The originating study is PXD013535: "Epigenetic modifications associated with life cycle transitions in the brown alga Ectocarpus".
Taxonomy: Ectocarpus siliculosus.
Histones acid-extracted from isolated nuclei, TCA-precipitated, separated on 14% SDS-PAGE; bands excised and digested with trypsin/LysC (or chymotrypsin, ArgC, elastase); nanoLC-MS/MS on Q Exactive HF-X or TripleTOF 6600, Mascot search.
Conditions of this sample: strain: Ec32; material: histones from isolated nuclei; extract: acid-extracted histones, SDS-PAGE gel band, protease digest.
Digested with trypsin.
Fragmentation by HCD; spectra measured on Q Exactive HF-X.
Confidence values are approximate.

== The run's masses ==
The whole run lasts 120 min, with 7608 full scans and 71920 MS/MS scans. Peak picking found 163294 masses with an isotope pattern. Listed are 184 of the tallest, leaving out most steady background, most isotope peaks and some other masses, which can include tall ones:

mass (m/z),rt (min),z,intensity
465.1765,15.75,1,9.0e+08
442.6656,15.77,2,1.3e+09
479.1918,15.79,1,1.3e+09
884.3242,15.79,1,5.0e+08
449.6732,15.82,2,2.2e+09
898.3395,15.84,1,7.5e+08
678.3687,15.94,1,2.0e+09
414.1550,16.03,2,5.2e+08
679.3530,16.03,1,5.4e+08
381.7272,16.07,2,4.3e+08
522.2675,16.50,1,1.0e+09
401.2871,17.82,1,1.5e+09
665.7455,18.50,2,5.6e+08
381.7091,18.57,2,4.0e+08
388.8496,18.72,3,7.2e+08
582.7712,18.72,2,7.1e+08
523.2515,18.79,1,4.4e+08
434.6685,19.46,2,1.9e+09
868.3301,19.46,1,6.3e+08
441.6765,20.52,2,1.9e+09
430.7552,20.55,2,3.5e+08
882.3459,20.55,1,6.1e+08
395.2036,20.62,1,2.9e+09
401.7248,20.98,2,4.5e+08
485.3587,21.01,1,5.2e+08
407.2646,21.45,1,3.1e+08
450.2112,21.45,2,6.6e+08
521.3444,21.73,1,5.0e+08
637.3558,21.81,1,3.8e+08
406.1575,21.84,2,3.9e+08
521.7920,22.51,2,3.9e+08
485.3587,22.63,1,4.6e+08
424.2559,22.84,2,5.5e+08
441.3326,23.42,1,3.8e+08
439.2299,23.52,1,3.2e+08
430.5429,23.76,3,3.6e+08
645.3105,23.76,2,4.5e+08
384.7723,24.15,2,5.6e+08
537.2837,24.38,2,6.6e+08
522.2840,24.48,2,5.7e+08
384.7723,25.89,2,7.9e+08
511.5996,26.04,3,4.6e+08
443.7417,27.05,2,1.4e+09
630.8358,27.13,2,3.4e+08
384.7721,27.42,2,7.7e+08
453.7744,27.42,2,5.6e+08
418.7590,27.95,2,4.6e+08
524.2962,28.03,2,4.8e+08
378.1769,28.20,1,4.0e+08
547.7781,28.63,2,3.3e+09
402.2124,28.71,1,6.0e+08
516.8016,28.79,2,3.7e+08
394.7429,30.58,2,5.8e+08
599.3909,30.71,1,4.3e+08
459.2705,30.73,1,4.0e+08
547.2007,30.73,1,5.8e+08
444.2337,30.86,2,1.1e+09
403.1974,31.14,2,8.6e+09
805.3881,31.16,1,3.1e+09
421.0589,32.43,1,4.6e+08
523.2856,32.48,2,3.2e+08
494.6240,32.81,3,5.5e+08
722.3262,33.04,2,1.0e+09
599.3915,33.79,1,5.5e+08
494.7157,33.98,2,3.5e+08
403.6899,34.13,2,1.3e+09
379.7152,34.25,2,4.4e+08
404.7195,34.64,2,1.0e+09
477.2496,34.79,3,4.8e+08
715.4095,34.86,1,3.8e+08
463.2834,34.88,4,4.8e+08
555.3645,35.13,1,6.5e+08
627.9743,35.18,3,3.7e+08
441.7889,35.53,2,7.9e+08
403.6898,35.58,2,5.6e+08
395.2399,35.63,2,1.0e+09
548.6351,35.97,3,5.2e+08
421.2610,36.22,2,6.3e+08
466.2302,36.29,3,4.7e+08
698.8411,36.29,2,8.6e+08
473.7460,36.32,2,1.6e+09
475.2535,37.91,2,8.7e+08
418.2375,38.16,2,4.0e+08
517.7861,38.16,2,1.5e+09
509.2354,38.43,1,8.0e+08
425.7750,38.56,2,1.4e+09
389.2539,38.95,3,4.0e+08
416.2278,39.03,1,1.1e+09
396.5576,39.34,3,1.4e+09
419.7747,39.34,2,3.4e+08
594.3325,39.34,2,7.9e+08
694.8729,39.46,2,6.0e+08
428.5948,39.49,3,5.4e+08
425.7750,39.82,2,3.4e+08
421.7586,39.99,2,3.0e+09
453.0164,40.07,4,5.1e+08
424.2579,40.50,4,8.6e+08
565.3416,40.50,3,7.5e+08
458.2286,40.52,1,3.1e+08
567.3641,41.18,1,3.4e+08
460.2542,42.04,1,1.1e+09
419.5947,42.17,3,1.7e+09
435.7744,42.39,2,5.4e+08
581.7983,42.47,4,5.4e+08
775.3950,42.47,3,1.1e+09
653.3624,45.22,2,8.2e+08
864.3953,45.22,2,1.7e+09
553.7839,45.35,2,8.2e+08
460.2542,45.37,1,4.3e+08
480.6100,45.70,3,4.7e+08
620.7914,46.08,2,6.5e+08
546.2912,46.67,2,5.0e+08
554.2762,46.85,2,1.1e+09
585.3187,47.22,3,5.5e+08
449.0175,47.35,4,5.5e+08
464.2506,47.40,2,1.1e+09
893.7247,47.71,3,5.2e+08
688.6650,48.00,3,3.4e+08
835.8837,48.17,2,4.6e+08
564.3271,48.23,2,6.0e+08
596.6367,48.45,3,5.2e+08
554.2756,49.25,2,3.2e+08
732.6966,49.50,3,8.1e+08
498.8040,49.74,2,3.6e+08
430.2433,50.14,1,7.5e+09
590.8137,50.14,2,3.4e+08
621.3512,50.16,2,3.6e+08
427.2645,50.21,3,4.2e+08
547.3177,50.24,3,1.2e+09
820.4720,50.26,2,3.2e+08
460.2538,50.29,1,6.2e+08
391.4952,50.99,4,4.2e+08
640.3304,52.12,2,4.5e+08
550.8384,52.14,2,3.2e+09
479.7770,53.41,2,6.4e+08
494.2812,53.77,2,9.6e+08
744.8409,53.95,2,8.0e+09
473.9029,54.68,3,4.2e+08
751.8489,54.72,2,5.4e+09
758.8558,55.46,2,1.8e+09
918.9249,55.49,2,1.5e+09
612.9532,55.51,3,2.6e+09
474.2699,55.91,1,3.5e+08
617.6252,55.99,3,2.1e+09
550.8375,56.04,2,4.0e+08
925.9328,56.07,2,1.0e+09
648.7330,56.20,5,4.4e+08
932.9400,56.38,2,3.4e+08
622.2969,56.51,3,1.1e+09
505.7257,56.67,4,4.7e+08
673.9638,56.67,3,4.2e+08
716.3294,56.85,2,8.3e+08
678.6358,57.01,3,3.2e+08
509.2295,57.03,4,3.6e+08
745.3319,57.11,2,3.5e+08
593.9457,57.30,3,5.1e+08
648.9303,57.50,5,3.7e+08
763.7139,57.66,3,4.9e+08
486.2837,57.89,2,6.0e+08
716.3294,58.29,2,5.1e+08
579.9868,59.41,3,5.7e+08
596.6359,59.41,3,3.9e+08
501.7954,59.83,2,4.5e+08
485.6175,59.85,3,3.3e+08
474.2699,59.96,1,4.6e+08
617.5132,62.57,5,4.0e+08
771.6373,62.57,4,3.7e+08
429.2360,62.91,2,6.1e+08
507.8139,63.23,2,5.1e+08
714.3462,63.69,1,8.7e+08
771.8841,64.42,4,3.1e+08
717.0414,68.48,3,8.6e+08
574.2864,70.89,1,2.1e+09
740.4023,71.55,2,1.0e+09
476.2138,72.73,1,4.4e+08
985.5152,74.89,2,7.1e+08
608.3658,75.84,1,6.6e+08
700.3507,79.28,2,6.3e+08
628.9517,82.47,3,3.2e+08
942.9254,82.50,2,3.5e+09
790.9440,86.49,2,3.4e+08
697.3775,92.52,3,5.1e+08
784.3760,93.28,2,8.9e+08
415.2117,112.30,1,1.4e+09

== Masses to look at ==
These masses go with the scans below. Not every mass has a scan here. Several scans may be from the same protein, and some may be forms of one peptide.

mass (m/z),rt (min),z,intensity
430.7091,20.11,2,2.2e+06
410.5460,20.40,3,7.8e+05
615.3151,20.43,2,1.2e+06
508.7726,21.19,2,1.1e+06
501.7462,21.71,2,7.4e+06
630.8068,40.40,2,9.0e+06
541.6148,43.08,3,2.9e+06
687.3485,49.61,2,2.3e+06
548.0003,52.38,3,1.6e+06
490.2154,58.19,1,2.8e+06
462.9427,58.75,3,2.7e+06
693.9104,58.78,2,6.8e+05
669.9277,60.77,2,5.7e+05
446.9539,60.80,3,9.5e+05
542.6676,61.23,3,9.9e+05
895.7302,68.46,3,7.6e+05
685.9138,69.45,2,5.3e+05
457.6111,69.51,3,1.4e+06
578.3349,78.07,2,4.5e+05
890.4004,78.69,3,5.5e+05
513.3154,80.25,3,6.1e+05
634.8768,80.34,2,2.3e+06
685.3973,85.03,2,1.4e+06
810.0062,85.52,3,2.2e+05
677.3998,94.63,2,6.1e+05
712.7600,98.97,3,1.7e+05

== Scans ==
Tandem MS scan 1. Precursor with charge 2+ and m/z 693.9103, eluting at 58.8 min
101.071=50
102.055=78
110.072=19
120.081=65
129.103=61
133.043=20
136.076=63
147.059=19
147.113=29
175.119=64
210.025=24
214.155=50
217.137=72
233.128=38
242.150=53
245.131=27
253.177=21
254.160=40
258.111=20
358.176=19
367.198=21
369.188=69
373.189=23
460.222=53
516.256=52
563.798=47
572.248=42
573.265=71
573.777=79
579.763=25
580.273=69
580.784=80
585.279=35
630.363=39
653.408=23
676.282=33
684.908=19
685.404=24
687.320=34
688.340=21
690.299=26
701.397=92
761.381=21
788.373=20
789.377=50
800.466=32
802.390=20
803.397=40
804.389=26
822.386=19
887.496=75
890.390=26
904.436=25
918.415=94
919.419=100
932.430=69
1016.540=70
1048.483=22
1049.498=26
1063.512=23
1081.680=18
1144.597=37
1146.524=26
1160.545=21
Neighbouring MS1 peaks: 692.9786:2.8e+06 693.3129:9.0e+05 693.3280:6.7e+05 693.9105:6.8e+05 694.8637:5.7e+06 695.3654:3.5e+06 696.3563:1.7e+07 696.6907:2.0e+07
Candidates, best first:
- QIAALLVLDKM(ox)R [possible, 60%]
From: CbbX protein (cbbX, D8LPQ0), if the peptide is right
Fragment matches: a1 at 101.071, y1 at 175.119, a2 at 214.155, b2 at 242.150, b4-NH3 at 367.198, parent-H2O++ at 684.908, parent-NH3++ at 685.404, y10-CH4SO at 1081.680
Probable second peptide in the scan: MLQESVAAELAAR, charge 2, m/z 694.86; its peaks: b2 at 245.131, b3 at 373.189, y7 at 701.397, y8 at 800.466, y9 at 887.496, y10 at 1016.540, y11 at 1144.597

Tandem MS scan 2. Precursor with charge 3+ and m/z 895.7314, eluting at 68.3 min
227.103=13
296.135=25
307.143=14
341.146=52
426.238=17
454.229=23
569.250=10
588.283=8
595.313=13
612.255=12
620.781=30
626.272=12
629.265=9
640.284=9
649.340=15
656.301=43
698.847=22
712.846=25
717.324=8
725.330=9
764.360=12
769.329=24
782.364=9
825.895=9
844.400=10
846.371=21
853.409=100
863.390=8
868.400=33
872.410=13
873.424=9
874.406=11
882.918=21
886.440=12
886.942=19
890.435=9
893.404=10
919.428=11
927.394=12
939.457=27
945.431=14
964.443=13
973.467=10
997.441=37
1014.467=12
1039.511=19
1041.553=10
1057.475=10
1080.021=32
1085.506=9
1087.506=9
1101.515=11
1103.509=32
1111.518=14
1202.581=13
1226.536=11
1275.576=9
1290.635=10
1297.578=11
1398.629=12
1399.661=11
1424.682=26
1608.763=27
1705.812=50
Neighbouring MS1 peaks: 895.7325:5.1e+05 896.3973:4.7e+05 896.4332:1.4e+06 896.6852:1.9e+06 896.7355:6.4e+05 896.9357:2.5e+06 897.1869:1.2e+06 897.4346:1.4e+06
Candidates, best first:
- IKFMEDM(diox)PDNTEVGTVEEFM(ox)FK [possible, 40%]
From: CbbX protein (cbbX, D8LPQ0), if the peptide is right
Fragment matches: y4 at 588.283, b5 at 649.340, y5 at 717.324, b6 at 764.360, y6 at 846.371, b7 at 927.394, y7 at 945.431, y9-CH4SO at 1039.511, y9-H2O at 1085.506, y9 at 1103.509, y10 at 1202.581

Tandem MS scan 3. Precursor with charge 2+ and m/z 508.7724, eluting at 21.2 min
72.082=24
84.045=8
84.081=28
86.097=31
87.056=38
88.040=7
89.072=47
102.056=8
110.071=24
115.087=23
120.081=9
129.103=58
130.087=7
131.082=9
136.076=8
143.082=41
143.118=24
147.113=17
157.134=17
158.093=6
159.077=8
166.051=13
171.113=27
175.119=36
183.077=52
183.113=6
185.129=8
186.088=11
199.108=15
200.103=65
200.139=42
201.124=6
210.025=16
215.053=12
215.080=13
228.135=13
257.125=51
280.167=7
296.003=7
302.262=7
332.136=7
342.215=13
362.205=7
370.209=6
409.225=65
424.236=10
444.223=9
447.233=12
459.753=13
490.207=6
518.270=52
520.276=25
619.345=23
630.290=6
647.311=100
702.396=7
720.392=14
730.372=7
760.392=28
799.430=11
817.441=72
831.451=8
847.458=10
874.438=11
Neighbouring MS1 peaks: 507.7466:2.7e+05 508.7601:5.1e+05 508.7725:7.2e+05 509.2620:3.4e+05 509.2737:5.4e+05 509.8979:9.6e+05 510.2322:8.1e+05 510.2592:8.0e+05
Candidates, best first:
- AQPTVGTGTGK [confident, 99%]
From: CbbX protein (cbbX, D8LPQ0)
Fragment matches: V immonium at 72.082, Q-NH3 immonium at 84.045, K-NH3 immonium at 84.081, y1-H2O at 129.103, y1-NH3 at 130.087, y1 at 147.113, b2-NH3 at 183.077, b2 at 200.103, y4 at 362.205, y9++ at 409.225, y6 at 520.276, y7 at 619.345, y8 at 720.392, y9-H2O at 799.430, y9 at 817.441

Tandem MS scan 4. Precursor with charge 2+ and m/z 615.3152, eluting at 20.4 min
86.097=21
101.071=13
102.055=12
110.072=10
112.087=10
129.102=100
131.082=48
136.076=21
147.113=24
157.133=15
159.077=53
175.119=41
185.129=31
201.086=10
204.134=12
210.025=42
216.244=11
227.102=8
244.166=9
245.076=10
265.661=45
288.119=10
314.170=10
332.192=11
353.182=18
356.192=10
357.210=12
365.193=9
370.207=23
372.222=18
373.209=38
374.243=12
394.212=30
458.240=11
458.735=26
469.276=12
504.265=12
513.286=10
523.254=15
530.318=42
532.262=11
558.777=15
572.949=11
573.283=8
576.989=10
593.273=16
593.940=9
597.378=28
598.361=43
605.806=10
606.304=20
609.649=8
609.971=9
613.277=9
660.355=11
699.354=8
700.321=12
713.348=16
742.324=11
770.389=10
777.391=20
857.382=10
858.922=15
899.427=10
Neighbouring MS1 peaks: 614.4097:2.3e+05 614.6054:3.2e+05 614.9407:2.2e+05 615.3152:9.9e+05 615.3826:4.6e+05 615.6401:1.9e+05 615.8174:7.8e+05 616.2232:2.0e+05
Candidates, best first:
- LAEEAADQRAR [confident, 99%]
From: CbbX protein (cbbX, D8LPQ0)
Fragment matches: L/I immonium at 86.097, Q immonium at 101.071, E immonium at 102.055, R-NH3 immonium at 112.087, a2 at 157.133, y1 at 175.119, b2 at 185.129, b3 at 314.170, y7++ at 394.212, y8++ at 458.735, y4-NH3 at 513.286, y9++ at 523.254, y4 at 530.318, y10++ at 558.777, parent-H2O++ at 606.304, y6-NH3 at 699.354, b7 at 700.321, y7-NH3 at 770.389, y8-NH3 at 899.427

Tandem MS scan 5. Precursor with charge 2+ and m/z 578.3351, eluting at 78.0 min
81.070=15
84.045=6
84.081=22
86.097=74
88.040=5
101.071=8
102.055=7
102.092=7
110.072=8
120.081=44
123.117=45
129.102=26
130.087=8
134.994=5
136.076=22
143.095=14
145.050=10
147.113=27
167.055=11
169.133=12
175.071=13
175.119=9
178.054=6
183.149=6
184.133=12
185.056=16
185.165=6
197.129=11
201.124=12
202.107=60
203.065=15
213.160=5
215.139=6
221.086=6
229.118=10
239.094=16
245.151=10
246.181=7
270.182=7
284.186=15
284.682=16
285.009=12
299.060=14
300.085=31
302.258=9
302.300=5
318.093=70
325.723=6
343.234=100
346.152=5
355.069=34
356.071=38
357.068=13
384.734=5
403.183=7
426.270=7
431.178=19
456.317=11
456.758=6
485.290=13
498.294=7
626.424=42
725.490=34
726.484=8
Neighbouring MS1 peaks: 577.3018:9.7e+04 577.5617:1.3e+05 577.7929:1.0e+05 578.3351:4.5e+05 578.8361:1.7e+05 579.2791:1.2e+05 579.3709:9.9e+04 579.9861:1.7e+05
Candidates, best first:
- DSDLVGLIPVK [confident, 99%]
From: CbbX protein (cbbX, D8LPQ0)
Fragment matches: K-NH3 immonium at 84.081, L/I immonium at 86.097, a1 at 88.040, y1-H2O at 129.102, y1-NH3 at 130.087, y1 at 147.113, internal PV-CO at 169.133, a2 at 175.071, b2-H2O at 185.056, internal LV-CO at 185.165, internal PV at 197.129, internal DL-CO at 201.124, b2 at 203.065, internal LV at 213.160, internal DL at 229.118, y2 at 246.181, internal LVG at 270.182, b3-H2O at 300.085, b3 at 318.093, y3 at 343.234, a4 at 403.183, b4 at 431.178, y4 at 456.317, y6 at 626.424, y7 at 725.490

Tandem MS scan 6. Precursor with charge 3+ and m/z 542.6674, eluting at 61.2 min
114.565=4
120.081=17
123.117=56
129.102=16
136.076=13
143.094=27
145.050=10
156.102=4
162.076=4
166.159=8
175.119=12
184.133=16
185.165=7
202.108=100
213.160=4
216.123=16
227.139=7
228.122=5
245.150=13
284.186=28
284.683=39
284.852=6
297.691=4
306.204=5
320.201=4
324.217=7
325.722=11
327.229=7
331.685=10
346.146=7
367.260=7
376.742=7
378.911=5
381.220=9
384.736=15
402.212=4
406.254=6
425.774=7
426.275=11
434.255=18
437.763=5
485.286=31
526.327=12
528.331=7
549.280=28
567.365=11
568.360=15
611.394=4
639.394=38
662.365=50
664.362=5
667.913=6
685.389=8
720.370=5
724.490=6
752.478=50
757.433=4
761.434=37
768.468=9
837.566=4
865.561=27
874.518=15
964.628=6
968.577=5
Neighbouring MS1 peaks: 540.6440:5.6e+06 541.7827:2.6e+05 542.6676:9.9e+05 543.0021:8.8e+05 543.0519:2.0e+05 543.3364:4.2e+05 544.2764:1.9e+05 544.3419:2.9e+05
Candidates, best first:
- VRQIAALLVLDKMR [confident, 99%]
From: CbbX protein (cbbX, D8LPQ0)
Fragment matches: y1 at 175.119, b5++ at 284.683, b6++ at 320.201, y5++ at 331.685, b7++ at 376.742, y6++ at 381.220, y3 at 434.255, y7++ at 437.763, y4 at 549.280, b5 at 568.360, b6 at 639.394, y5 at 662.365, b7 at 752.478, y6 at 761.434, a8 at 837.566, b8 at 865.561, y7 at 874.518, b9 at 964.628

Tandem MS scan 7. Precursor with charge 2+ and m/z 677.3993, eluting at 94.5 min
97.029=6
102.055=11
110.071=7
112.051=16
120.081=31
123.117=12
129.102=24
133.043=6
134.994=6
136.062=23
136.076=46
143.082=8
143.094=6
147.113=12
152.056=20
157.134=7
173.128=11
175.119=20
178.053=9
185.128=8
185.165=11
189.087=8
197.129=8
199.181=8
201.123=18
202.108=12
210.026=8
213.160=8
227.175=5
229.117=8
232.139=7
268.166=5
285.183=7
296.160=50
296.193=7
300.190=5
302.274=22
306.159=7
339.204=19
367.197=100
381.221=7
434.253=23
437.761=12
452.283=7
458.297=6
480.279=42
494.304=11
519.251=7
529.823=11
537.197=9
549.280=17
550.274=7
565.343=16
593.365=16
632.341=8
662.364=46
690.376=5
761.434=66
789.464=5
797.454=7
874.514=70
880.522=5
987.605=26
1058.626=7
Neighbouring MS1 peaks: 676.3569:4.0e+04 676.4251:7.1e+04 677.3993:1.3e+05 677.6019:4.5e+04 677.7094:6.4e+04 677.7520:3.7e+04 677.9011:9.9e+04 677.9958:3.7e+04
Compared with scan 6, this peptide measures about 272.20 Da lighter. Shared peaks include scan 6's y1, y3, y4, y5, y6, y6++, y7 and y7++. Moved by the same mass: that scan's b5 to 296.160 (b3 here), b6 to 367.197 (b4 here), b7 to 480.279 (b5 here), b8 to 593.365 (b6 here).
Candidates, best first:
- (pyro)-QIAALLVLDKMR [confident, 99%]
From: CbbX protein (cbbX, D8LPQ0)
Fragment matches: internal AA at 143.082, internal IA-CO at 157.134, y1 at 175.119, internal IA at 185.128, internal LV-CO at 185.165, a2 at 197.129, internal LL-CO at 199.181, internal LD-CO at 201.123, internal LV at 213.160, internal LL at 227.175, internal LD at 229.117, a3 at 268.166, b3 at 296.160, y2 at 306.159, a4 at 339.204, b4 at 367.197, y6++ at 381.221, y3 at 434.253, y7++ at 437.761, a5 at 452.283, b5 at 480.279, y8++ at 494.304, y9++ at 529.823, y4 at 549.280, y10++ at 565.343, b6 at 593.365, y5 at 662.364, y6 at 761.434, y7 at 874.514, y8 at 987.605, y9 at 1058.626

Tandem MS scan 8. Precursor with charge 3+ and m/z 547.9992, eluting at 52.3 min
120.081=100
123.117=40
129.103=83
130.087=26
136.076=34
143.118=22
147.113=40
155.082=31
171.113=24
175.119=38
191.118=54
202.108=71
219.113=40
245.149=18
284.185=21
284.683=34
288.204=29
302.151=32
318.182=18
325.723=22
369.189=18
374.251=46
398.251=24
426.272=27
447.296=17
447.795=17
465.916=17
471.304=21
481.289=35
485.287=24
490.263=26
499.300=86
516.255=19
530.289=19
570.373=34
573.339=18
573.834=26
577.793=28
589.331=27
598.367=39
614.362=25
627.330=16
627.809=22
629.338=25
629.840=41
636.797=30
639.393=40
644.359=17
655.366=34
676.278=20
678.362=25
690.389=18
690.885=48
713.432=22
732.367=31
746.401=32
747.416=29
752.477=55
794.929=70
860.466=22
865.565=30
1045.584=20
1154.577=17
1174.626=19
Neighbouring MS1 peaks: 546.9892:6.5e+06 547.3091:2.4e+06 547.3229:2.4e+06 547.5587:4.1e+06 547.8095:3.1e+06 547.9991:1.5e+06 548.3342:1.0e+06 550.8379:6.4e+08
Against scan 6, this peptide measures about 16.00 Da heavier. Shared peaks include that scan's b5++, b6, b7, b8 and y1. Shifted by that mass: that scan's y5 to 678.362.
Candidates, best first:
- VRQIAALLVLDKM(ox)R [probable, 90%]
From: CbbX protein (cbbX, D8LPQ0)
Fragment matches: y1 at 175.119, b5++ at 284.683, y10++ at 573.339, y5-CH4SO at 614.362, b6 at 639.393, y5 at 678.362, y6-CH4SO at 713.432, b7 at 752.477, b8 at 865.565
Probable second peptide in the scan: RLQTVPGFIEGKKWEEIR, charge 4, m/z 547.31; its peaks: y2 at 288.204, b3 at 398.251, b4 at 499.300, b5 at 598.367, y5 at 732.367, y6 at 860.466, y8 at 1045.584, y9 at 1174.626

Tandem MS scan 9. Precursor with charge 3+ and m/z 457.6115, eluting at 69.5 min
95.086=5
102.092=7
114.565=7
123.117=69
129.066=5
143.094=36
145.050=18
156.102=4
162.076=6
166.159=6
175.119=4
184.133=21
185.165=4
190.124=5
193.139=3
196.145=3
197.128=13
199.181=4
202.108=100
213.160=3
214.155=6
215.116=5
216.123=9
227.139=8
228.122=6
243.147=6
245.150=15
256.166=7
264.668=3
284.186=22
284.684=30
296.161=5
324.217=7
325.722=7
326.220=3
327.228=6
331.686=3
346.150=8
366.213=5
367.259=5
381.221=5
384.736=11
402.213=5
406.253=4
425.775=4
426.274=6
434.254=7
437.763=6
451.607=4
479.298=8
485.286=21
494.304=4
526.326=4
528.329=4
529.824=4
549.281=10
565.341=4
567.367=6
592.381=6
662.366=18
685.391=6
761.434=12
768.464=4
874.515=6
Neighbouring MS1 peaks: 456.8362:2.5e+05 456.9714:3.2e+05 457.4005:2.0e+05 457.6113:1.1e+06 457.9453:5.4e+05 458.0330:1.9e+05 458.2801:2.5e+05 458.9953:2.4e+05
Relative to scan 7, the neutral mass is about 17.03 Da heavier. The peaks in common include scan 7's y5, y6, y6++, y7, y7++, y8++, y9++ and y10++.
Candidates, best first:
- QIAALLVLDKMR [confident, 99%]
From: CbbX protein (cbbX, D8LPQ0)
Fragment matches: y1 at 175.119, a2 at 214.155, b3-NH3 at 296.161, y5++ at 331.686, b4-H2O at 366.213, y6++ at 381.221, y3 at 434.254, y7++ at 437.763, parent-H2O+++ at 451.607, b5-H2O at 479.298, y8++ at 494.304, y9++ at 529.824, y4 at 549.281, y10++ at 565.341, b6-H2O at 592.381, y5 at 662.366, y6 at 761.434, y7 at 874.515

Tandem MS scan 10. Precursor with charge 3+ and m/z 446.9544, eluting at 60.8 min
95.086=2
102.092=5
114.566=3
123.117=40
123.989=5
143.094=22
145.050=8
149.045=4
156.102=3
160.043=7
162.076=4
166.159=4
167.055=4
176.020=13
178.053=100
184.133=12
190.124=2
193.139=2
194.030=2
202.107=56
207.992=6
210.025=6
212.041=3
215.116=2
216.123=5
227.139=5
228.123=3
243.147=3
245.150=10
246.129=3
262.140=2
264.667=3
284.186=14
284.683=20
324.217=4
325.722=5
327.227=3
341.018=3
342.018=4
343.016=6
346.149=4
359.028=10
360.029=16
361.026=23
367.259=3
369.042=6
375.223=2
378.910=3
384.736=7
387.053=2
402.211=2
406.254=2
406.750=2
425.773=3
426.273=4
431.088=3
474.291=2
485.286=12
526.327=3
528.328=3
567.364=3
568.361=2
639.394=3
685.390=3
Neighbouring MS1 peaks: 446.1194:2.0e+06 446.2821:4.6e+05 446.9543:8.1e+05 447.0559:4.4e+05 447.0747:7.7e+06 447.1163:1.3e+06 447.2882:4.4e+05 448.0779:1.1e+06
Relative to scan 6, the neutral mass is about 287.14 Da lighter. Recurring here: scan 6's b5, b5++ and b6. Shifted by that mass: scan 6's y4 to 262.140 (y2 here), y5 to 375.223 (y3 here), y6 to 474.291 (y4 here).
Candidates, best first:
- VRQIAALLVLDK [probable, 90%]
From: CbbX protein (cbbX, D8LPQ0)
Fragment matches: y2 at 262.140, b5++ at 284.683, y3 at 375.223, y4 at 474.291, b5 at 568.361, b6 at 639.394

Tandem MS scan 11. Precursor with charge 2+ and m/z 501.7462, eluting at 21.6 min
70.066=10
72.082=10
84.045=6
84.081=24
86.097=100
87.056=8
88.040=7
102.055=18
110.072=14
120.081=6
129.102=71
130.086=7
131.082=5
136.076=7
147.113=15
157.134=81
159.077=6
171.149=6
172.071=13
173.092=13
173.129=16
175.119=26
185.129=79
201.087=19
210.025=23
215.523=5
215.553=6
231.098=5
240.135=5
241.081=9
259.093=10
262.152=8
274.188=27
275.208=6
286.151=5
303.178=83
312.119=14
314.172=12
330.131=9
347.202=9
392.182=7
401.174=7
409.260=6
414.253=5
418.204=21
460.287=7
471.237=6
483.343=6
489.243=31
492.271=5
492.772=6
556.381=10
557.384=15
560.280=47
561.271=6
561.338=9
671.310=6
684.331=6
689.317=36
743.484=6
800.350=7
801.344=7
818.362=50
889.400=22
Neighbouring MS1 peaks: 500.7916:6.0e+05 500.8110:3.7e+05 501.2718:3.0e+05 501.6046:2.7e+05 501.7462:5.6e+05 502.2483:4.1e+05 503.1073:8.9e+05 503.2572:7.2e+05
Compared with scan 4, this peptide measures about 227.14 Da lighter. Shared peaks include scan 4's b2, b3 and y1. Shifted by that mass: scan 4's y4 to 303.178 (y2 here).
Candidates, best first:
- LAEEAADQR [confident, 99%]
From: CbbX protein (cbbX, D8LPQ0)
Fragment matches: E-H2O immonium at 84.045, L/I immonium at 86.097, D immonium at 88.040, E immonium at 102.055, a2 at 157.134, internal AE-CO at 173.092, y1 at 175.119, b2 at 185.129, internal AE at 201.087, internal EE-CO at 231.098, internal EE-H2O at 241.081, internal EE at 259.093, y2-NH3 at 286.151, y2 at 303.178, internal AEE-H2O at 312.119, b3 at 314.172, internal AEE at 330.131, y3-NH3 at 401.174, y3 at 418.204, y4 at 489.243, y5 at 560.280, y6-H2O at 671.310, y6 at 689.317, y7-H2O at 800.350, y7-NH3 at 801.344, y7 at 818.362, y8 at 889.400

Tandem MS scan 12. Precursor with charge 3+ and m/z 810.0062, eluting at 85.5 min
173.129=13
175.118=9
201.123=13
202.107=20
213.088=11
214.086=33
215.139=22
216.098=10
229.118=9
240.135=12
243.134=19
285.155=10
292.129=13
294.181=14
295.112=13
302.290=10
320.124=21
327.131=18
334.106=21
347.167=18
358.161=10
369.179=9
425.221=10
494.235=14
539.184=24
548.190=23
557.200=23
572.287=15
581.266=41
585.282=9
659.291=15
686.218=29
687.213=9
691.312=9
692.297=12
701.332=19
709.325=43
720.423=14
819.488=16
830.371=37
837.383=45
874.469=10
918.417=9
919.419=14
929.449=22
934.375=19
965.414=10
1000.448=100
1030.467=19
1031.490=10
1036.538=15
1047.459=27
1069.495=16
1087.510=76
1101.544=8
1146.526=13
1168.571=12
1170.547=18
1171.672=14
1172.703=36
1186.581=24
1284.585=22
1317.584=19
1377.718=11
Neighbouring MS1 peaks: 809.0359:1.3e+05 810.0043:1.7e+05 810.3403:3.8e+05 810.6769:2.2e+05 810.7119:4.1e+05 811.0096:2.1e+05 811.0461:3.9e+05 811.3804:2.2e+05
Candidates, best first:
- FM(ox)EDM(ox)PDNTEVGTVEEFMFK [confident, 99%]
From: CbbX protein (cbbX, D8LPQ0)
Fragment matches: y2 at 294.181, b2 at 295.112, internal PDN at 327.131, internal VEE at 358.161, y3 at 425.221, b4 at 539.184, y4 at 572.287, y10-NH3++ at 585.282, b5 at 686.218, y5 at 701.332, y6 at 830.371, y7 at 929.449, y9-H2O at 1069.495, y9 at 1087.510, y10-H2O at 1168.571, y10 at 1186.581

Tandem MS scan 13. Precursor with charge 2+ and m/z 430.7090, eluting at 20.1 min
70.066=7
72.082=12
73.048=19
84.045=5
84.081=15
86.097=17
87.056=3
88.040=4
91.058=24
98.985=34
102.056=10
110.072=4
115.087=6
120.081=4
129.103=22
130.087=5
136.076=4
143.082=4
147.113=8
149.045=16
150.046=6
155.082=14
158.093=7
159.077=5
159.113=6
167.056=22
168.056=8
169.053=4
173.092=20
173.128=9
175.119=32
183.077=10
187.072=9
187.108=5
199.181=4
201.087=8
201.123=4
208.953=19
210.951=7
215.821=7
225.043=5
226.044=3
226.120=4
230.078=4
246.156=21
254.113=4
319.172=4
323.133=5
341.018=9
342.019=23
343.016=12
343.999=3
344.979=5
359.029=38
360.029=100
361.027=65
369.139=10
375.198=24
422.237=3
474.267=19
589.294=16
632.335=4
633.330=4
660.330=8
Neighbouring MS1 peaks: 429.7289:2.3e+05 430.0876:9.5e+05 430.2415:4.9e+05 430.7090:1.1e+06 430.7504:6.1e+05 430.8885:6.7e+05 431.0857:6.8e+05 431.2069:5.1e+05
Candidates, best first:
- EAADVEAR [confident, 99%]
From: CbbX protein (cbbX, D8LPQ0)
Fragment matches: V immonium at 72.082, E-H2O immonium at 84.045, D immonium at 88.040, a1 at 102.056, y1-NH3 at 158.093, a2 at 173.092, y1 at 175.119, b2-H2O at 183.077, b2 at 201.087, y2 at 246.156, b3-H2O at 254.113, b4-H2O at 369.139, y3 at 375.198, y4 at 474.267, y5 at 589.294, y6 at 660.330

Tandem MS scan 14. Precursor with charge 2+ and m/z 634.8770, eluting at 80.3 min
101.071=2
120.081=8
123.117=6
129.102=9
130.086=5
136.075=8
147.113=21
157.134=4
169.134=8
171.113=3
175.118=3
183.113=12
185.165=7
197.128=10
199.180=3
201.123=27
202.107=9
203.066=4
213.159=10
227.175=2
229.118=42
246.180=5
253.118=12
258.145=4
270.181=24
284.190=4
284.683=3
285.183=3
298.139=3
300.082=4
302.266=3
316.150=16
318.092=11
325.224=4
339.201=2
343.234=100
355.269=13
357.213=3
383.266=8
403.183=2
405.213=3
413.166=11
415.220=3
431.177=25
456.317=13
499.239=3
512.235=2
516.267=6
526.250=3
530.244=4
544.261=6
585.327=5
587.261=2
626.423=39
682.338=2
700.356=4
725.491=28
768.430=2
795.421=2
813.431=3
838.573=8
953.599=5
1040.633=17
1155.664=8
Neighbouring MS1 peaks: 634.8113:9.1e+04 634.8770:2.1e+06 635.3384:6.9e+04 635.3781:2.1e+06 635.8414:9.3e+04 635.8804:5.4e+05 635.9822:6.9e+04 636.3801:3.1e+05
Relative to scan 5, this peptide measures about 113.08 Da heavier. Recurring here: scan 5's y1, y2, y3, y4, y6 and y7. Shifted by that mass: scan 5's b2 to 316.150 (b3 here), b3 to 431.177 (b4 here), b4 to 544.261 (b5 here).
Candidates, best first:
- LDSDLVGLIPVK [confident, 99%]
From: CbbX protein (cbbX, D8LPQ0)
Fragment matches: y1-H2O at 129.102, y1-NH3 at 130.086, y1 at 147.113, internal PV-CO at 169.134, internal GL at 171.113, internal LV-CO at 185.165, internal PV at 197.128, internal LI-CO at 199.180, a2 at 201.123, internal DS at 203.066, internal LV at 213.159, internal LI at 227.175, b2 at 229.118, y2 at 246.180, internal LVG at 270.181, b3-H2O at 298.139, internal DSD-H2O at 300.082, b3 at 316.150, internal DSD at 318.092, y3-H2O at 325.224, y3 at 343.234, internal LVGL at 383.266, a4 at 403.183, b4-H2O at 413.166, internal SDLV at 415.220, b4 at 431.177, y4 at 456.317, a5 at 516.267, b5-H2O at 526.250, b5 at 544.261, y6 at 626.423, b7-H2O at 682.338, b7 at 700.356, y7 at 725.491, b8-H2O at 795.421, b8 at 813.431, y8 at 838.573, y9 at 953.599, y10 at 1040.633, y11 at 1155.664

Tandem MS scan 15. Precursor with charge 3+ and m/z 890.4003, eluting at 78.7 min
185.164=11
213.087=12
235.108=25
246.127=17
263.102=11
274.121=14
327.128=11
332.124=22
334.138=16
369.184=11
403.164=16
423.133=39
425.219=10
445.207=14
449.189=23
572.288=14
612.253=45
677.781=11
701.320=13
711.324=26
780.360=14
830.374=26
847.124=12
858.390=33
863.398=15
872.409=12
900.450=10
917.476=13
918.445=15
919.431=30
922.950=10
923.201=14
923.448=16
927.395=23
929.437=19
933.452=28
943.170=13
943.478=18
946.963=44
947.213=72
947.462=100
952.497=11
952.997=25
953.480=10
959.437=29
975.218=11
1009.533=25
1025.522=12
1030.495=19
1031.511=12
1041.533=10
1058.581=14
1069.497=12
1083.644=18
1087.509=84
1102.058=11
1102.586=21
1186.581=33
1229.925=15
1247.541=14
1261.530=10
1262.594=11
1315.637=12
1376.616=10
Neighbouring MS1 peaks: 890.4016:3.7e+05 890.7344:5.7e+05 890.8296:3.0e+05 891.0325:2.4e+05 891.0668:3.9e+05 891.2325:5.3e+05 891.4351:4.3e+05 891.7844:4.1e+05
Against scan 12, this peptide measures about 241.18 Da heavier. Shared peaks include that scan's y3, y4, y5, y6, y7, y9 and y10. Moved by the same mass: scan 12's b4 to 780.360 (b6 here), b5 to 927.395 (b7 here).
Candidates, best first:
- IKFM(ox)EDM(ox)PDNTEVGTVEEFMFK [confident, 99%]
From: CbbX protein (cbbX, D8LPQ0)
Fragment matches: internal PDN at 327.128, y3 at 425.219, y4 at 572.288, b11++ at 677.781, y5 at 701.320, b6 at 780.360, y6 at 830.374, y15-NH3++ at 863.398, b7 at 927.395, y7 at 929.437, y8 at 1030.495, y9-H2O at 1069.497, y9 at 1087.509, y10 at 1186.581, y11 at 1315.637

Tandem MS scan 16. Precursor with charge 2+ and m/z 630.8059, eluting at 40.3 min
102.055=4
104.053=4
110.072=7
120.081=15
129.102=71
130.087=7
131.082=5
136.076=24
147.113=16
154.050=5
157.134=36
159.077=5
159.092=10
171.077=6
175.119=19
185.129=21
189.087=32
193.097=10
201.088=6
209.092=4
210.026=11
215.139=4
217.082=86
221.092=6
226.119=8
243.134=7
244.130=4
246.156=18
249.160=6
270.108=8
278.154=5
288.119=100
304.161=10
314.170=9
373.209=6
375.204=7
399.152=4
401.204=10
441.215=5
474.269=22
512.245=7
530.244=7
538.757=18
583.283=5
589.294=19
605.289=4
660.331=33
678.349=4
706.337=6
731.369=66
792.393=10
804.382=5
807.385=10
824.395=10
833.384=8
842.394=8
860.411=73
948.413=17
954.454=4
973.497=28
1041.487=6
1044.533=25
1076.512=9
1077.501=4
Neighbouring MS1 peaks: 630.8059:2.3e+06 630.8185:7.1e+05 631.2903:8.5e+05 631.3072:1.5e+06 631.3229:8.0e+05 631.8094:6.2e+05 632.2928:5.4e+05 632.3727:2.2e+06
Against scan 13, the neutral mass is about 400.19 Da heavier. The peaks in common include scan 13's y1, y2, y4, y5 and y6.
Candidates, best first:
- SEALEAADVEAR [confident, 99%]
From: CbbX protein (cbbX, D8LPQ0)
Fragment matches: E immonium at 102.055, internal AL-CO at 157.134, y1 at 175.119, internal AL at 185.129, a2 at 189.087, internal EA at 201.088, internal LE-CO at 215.139, b2 at 217.082, internal LE at 243.134, y2 at 246.156, b3-H2O at 270.108, b3 at 288.119, internal EAL at 314.170, a4 at 373.209, b4 at 401.204, y4 at 474.269, b5 at 530.244, y5 at 589.294, y6 at 660.331, y7 at 731.369, y8-H2O at 842.394, y8 at 860.411, y9 at 973.497, y10 at 1044.533

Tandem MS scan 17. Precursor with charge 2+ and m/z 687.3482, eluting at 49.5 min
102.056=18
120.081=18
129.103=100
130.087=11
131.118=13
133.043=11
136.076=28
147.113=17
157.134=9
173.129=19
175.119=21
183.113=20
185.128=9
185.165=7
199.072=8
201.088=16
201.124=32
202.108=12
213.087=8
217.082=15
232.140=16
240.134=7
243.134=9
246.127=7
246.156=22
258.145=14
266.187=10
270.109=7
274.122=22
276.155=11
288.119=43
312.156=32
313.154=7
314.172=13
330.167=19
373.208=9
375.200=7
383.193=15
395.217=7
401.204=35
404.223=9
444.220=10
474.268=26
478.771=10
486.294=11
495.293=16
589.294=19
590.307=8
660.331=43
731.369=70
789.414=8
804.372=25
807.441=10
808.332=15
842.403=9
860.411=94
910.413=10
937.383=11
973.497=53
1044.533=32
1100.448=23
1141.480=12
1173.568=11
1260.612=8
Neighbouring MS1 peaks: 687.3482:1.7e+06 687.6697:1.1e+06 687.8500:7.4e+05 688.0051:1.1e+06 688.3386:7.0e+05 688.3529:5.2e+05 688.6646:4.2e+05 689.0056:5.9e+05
Compared with scan 16, the neutral mass is about 113.08 Da heavier. The peaks in common include that scan's y2, y4, y5, y6, y7, y8, y9 and y10. Moved by the same mass: that scan's b2 to 330.167 (b3 here), b3 to 401.204 (b4 here).
Candidates, best first:
- LSEALEAADVEAR [confident, 99%]
From: CbbX protein (cbbX, D8LPQ0)
Fragment matches: E immonium at 102.056, internal AL-CO at 157.134, a2 at 173.129, y1 at 175.119, b2-H2O at 183.113, internal AL at 185.128, internal SE-H2O at 199.072, internal EA at 201.088, b2 at 201.124, internal SE at 217.082, internal LE at 243.134, y2 at 246.156, internal SEA-H2O at 270.109, internal SEA at 288.119, b3-H2O at 312.156, internal EAL at 314.172, b3 at 330.167, a4 at 373.208, y3 at 375.200, b4-H2O at 383.193, b4 at 401.204, y4 at 474.268, y5 at 589.294, y6 at 660.331, y7 at 731.369, y8-H2O at 842.403, y8 at 860.411, y9 at 973.497, y10 at 1044.533, y11 at 1173.568, y12 at 1260.612

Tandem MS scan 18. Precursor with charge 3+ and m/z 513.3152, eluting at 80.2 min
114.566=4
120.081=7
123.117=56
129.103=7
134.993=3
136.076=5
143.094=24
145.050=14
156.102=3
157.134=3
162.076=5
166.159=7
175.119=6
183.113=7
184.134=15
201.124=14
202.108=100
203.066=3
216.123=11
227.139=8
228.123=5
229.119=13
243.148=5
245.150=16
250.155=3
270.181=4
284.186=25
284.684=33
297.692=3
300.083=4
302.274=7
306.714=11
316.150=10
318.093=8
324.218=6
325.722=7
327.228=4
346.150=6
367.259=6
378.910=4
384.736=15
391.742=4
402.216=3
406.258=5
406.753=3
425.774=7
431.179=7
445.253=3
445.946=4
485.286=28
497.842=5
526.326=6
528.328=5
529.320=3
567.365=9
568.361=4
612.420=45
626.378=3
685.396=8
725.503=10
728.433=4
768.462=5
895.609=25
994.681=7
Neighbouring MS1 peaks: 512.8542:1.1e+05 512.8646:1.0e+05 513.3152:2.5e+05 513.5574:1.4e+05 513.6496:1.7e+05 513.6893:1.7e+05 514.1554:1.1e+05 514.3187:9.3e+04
Against scan 14, the neutral mass is about 269.18 Da heavier. Shared peaks include that scan's b2, b3 and b4. Moved by the same mass: that scan's y3 to 612.420 (y5 here), y4 to 725.503 (y6 here), y6 to 895.609 (y8 here), y7 to 994.681 (y9 here).
Candidates, best first:
- LDSDLVGLIPVKLR [confident, 99%]
From: CbbX protein (cbbX, D8LPQ0)
Fragment matches: y1 at 175.119, a2 at 201.124, b2 at 229.119, internal LVG at 270.181, internal DSD-H2O at 300.083, y5++ at 306.714, b3 at 316.150, internal DSD at 318.093, b4 at 431.179, y9++ at 497.842, y5 at 612.420, y6 at 725.503, y8 at 895.609, y9 at 994.681

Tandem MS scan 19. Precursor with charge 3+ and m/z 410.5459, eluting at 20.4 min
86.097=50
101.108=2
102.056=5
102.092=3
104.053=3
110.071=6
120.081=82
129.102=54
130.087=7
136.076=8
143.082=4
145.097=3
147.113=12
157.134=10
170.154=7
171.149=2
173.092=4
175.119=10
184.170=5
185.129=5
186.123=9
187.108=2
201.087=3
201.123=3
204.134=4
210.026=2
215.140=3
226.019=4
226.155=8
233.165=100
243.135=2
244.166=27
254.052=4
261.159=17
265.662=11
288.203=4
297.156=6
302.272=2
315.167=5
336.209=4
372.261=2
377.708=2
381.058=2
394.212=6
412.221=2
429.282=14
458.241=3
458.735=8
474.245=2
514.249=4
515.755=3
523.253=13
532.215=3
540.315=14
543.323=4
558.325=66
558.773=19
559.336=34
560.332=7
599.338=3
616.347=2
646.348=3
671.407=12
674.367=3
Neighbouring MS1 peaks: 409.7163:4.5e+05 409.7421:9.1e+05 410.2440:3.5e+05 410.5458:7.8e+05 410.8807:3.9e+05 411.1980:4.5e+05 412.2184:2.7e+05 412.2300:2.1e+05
Same neutral mass as scan 4, in a different charge state and at about the same time. Recurring here: scan 4's b2, y1, y7++, y8++, y9++ and y10++.
Candidates, best first:
- LAEEAADQRAR [confident, 99%]
From: CbbX protein (cbbX, D8LPQ0)
Fragment matches: L/I immonium at 86.097, E immonium at 102.056, a2 at 157.134, y1 at 175.119, b2 at 185.129, y4++ at 265.662, y7++ at 394.212, y8++ at 458.735, b5 at 514.249, y9++ at 523.253, y10++ at 558.773

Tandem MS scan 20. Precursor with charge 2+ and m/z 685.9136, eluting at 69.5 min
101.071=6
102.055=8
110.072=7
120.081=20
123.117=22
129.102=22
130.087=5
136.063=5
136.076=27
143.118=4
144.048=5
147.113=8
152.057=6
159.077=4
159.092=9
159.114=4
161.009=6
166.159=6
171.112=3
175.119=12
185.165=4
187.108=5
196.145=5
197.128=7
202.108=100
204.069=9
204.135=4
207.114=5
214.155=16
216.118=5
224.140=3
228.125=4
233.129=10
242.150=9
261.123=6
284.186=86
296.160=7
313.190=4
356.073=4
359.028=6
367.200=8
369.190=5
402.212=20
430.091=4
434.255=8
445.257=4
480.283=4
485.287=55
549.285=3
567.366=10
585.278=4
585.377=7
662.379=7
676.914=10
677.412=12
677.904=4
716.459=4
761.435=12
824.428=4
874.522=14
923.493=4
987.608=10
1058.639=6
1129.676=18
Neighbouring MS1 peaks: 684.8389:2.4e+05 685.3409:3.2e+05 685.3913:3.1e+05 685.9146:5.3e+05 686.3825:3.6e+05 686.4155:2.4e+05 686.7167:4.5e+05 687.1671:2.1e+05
Same neutral mass as scan 9, at another charge and at about the same time. Recurring here: scan 9's y1, y3, y4, y6 and y7.
Candidates, best first:
- QIAALLVLDKMR [confident, 99%]
From: CbbX protein (cbbX, D8LPQ0)
Fragment matches: a1 at 101.071, y1 at 175.119, a2 at 214.155, b2-H2O at 224.140, b2 at 242.150, b3-NH3 at 296.160, b3 at 313.190, b4-NH3 at 367.200, y3 at 434.255, b5-NH3 at 480.283, y4 at 549.285, parent-H2O++ at 676.914, parent-NH3++ at 677.412, y6 at 761.435, y7 at 874.522, y8 at 987.608, y9 at 1058.639, y10 at 1129.676

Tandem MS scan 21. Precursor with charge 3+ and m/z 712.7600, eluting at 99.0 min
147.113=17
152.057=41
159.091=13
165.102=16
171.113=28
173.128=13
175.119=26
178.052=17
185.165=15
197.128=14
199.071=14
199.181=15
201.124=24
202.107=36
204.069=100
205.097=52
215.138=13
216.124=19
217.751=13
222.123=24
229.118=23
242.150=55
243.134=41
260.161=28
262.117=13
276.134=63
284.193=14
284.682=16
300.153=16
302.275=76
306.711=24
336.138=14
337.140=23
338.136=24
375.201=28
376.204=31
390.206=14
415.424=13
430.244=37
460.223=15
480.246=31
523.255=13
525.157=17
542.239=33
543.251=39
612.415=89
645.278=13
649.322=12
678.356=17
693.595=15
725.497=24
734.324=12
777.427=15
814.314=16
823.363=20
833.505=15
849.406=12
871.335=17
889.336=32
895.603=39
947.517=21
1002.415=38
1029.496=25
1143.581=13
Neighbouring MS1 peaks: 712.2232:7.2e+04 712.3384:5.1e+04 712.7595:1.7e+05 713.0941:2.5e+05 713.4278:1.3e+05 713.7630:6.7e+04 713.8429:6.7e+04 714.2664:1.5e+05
Against scan 18, the neutral mass is about 598.33 Da heavier. Recurring here: that scan's y1, y5, y5++, y6 and y8. Shifted by that mass: scan 18's b4 to 1029.496 (b9 here).
Candidates, best first:
- DILEKLDSDLVGLIPVKLR [probable, 90%]
From: CbbX protein (cbbX, D8LPQ0)
Fragment matches: y1 at 175.119, a2 at 201.124, b2 at 229.118, y5++ at 306.711, y5 at 612.415, y6 at 725.497, y15++ at 833.505, y8 at 895.603, b9 at 1029.496

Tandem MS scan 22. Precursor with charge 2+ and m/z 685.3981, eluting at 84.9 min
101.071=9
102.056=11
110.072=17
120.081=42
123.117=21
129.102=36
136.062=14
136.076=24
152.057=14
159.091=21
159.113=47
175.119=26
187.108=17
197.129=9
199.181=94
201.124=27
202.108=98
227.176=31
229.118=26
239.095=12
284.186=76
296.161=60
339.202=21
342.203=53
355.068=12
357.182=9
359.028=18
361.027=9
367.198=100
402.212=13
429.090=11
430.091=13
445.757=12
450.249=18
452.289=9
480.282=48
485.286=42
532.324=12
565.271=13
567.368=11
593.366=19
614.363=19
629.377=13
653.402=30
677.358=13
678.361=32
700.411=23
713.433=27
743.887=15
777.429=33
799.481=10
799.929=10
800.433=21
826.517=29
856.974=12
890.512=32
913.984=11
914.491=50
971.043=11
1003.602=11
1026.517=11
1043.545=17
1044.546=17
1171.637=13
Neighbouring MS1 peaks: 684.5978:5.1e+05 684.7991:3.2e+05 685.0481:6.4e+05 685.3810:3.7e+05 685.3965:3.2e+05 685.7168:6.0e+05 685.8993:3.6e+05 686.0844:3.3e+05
Compared with scan 7, the neutral mass is about 16.00 Da heavier. Recurring here: that scan's b3, b4, b5, b6 and y1. Shifted by that mass: scan 7's y3 to 450.249, y4 to 565.271, y5 to 678.361, y6 to 777.429, y7 to 890.512.
Candidates, best first:
- (pyro)-QIAALLVLDKM(ox)R [confident, 99%]
From: CbbX protein (cbbX, D8LPQ0)
Fragment matches: Q immonium at 101.071, y1 at 175.119, a2 at 197.129, b3 at 296.161, a4 at 339.202, b4 at 367.198, y7++ at 445.757, y3 at 450.249, a5 at 452.289, b5 at 480.282, y4 at 565.271, b6 at 593.366, y5-CH4SO at 614.363, parent-CH4SO++ at 653.402, y5 at 678.361, y6-CH4SO at 713.433, y6 at 777.429, y7-CH4SO at 826.517, y7 at 890.512, y8 at 1003.602
Probable second peptide in the scan: LLDIIDQAKEDVANINLR, charge 3, m/z 685.05; its peaks: b2 at 227.176, b3 at 342.203, y5 at 629.377, y6 at 700.411, y7 at 799.481, y9 at 1043.545, y10 at 1171.637

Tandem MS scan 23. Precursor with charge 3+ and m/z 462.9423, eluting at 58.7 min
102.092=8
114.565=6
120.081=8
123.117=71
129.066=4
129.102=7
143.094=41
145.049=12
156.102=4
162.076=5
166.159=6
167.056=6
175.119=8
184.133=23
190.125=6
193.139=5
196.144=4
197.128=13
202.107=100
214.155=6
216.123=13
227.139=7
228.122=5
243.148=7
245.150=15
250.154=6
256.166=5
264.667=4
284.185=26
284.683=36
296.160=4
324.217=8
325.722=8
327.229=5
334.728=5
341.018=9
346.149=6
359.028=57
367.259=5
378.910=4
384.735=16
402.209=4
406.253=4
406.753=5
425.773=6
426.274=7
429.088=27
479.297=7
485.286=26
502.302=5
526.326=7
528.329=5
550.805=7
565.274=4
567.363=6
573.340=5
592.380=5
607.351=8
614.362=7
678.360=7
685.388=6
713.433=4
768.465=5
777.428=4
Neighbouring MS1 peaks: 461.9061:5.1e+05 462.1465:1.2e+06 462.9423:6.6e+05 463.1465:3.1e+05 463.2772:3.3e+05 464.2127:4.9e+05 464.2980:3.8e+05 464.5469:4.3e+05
Relative to scan 9, this peptide measures about 15.99 Da heavier. Shared peaks include scan 9's y1. Shifted by that mass, divided by the ion's charge: that scan's y4 to 565.274, y5 to 678.360, y6 to 777.428, y8++ to 502.302, y10++ to 573.340.
Candidates, best first:
- QIAALLVLDKM(ox)R [probable, 90%]
From: CbbX protein (cbbX, D8LPQ0)
Fragment matches: y1 at 175.119, a2 at 214.155, b3-NH3 at 296.160, b5-H2O at 479.297, y8++ at 502.302, y4 at 565.274, y10++ at 573.340, b6-H2O at 592.380, y5-CH4SO at 614.362, y5 at 678.360, y6-CH4SO at 713.433, y6 at 777.428

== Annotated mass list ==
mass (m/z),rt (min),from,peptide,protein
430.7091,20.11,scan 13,EAADVEAR,cbbX
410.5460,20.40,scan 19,LAEEAADQRAR,cbbX
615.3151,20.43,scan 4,LAEEAADQRAR,cbbX
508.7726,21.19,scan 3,AQPTVGTGTGK,cbbX
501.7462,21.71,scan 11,LAEEAADQR,cbbX
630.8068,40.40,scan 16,SEALEAADVEAR,cbbX
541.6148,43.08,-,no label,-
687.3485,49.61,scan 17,LSEALEAADVEAR,cbbX
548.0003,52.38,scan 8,VRQIAALLVLDKM(ox)R,cbbX
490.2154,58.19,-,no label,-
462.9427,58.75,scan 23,QIAALLVLDKM(ox)R,cbbX
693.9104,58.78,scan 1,QIAALLVLDKM(ox)R (uncertain),"cbbX, if the peptide is right"
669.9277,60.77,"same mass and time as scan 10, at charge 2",VRQIAALLVLDK,cbbX
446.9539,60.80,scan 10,VRQIAALLVLDK,cbbX
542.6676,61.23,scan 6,VRQIAALLVLDKMR,cbbX
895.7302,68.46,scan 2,IKFMEDM(diox)PDNTEVGTVEEFM(ox)FK (only a guess),"cbbX, if the peptide is right"
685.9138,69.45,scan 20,QIAALLVLDKMR,cbbX
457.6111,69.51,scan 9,QIAALLVLDKMR,cbbX
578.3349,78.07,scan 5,DSDLVGLIPVK,cbbX
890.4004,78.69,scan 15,IKFM(ox)EDM(ox)PDNTEVGTVEEFMFK,cbbX
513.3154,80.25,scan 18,LDSDLVGLIPVKLR,cbbX
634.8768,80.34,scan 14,LDSDLVGLIPVK,cbbX
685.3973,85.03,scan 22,(pyro)-QIAALLVLDKM(ox)R,cbbX
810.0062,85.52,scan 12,FM(ox)EDM(ox)PDNTEVGTVEEFMFK,cbbX
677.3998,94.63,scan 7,(pyro)-QIAALLVLDKMR,cbbX
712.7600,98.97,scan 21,DILEKLDSDLVGLIPVKLR,cbbX

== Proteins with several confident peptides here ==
- Scans 3, 4, 5, 6, 7, 8, 9, 10, 11, 12, 13, 14, 15, 16, 17, 18, 19, 20, 21, 22 and 23: 15 peptides of CbbX protein (cbbX, D8LPQ0). These scans cover residues 41-51, 72-95, 108-129 and 134-166 of its 424 residues. Scans 1 and 2 may belong here too.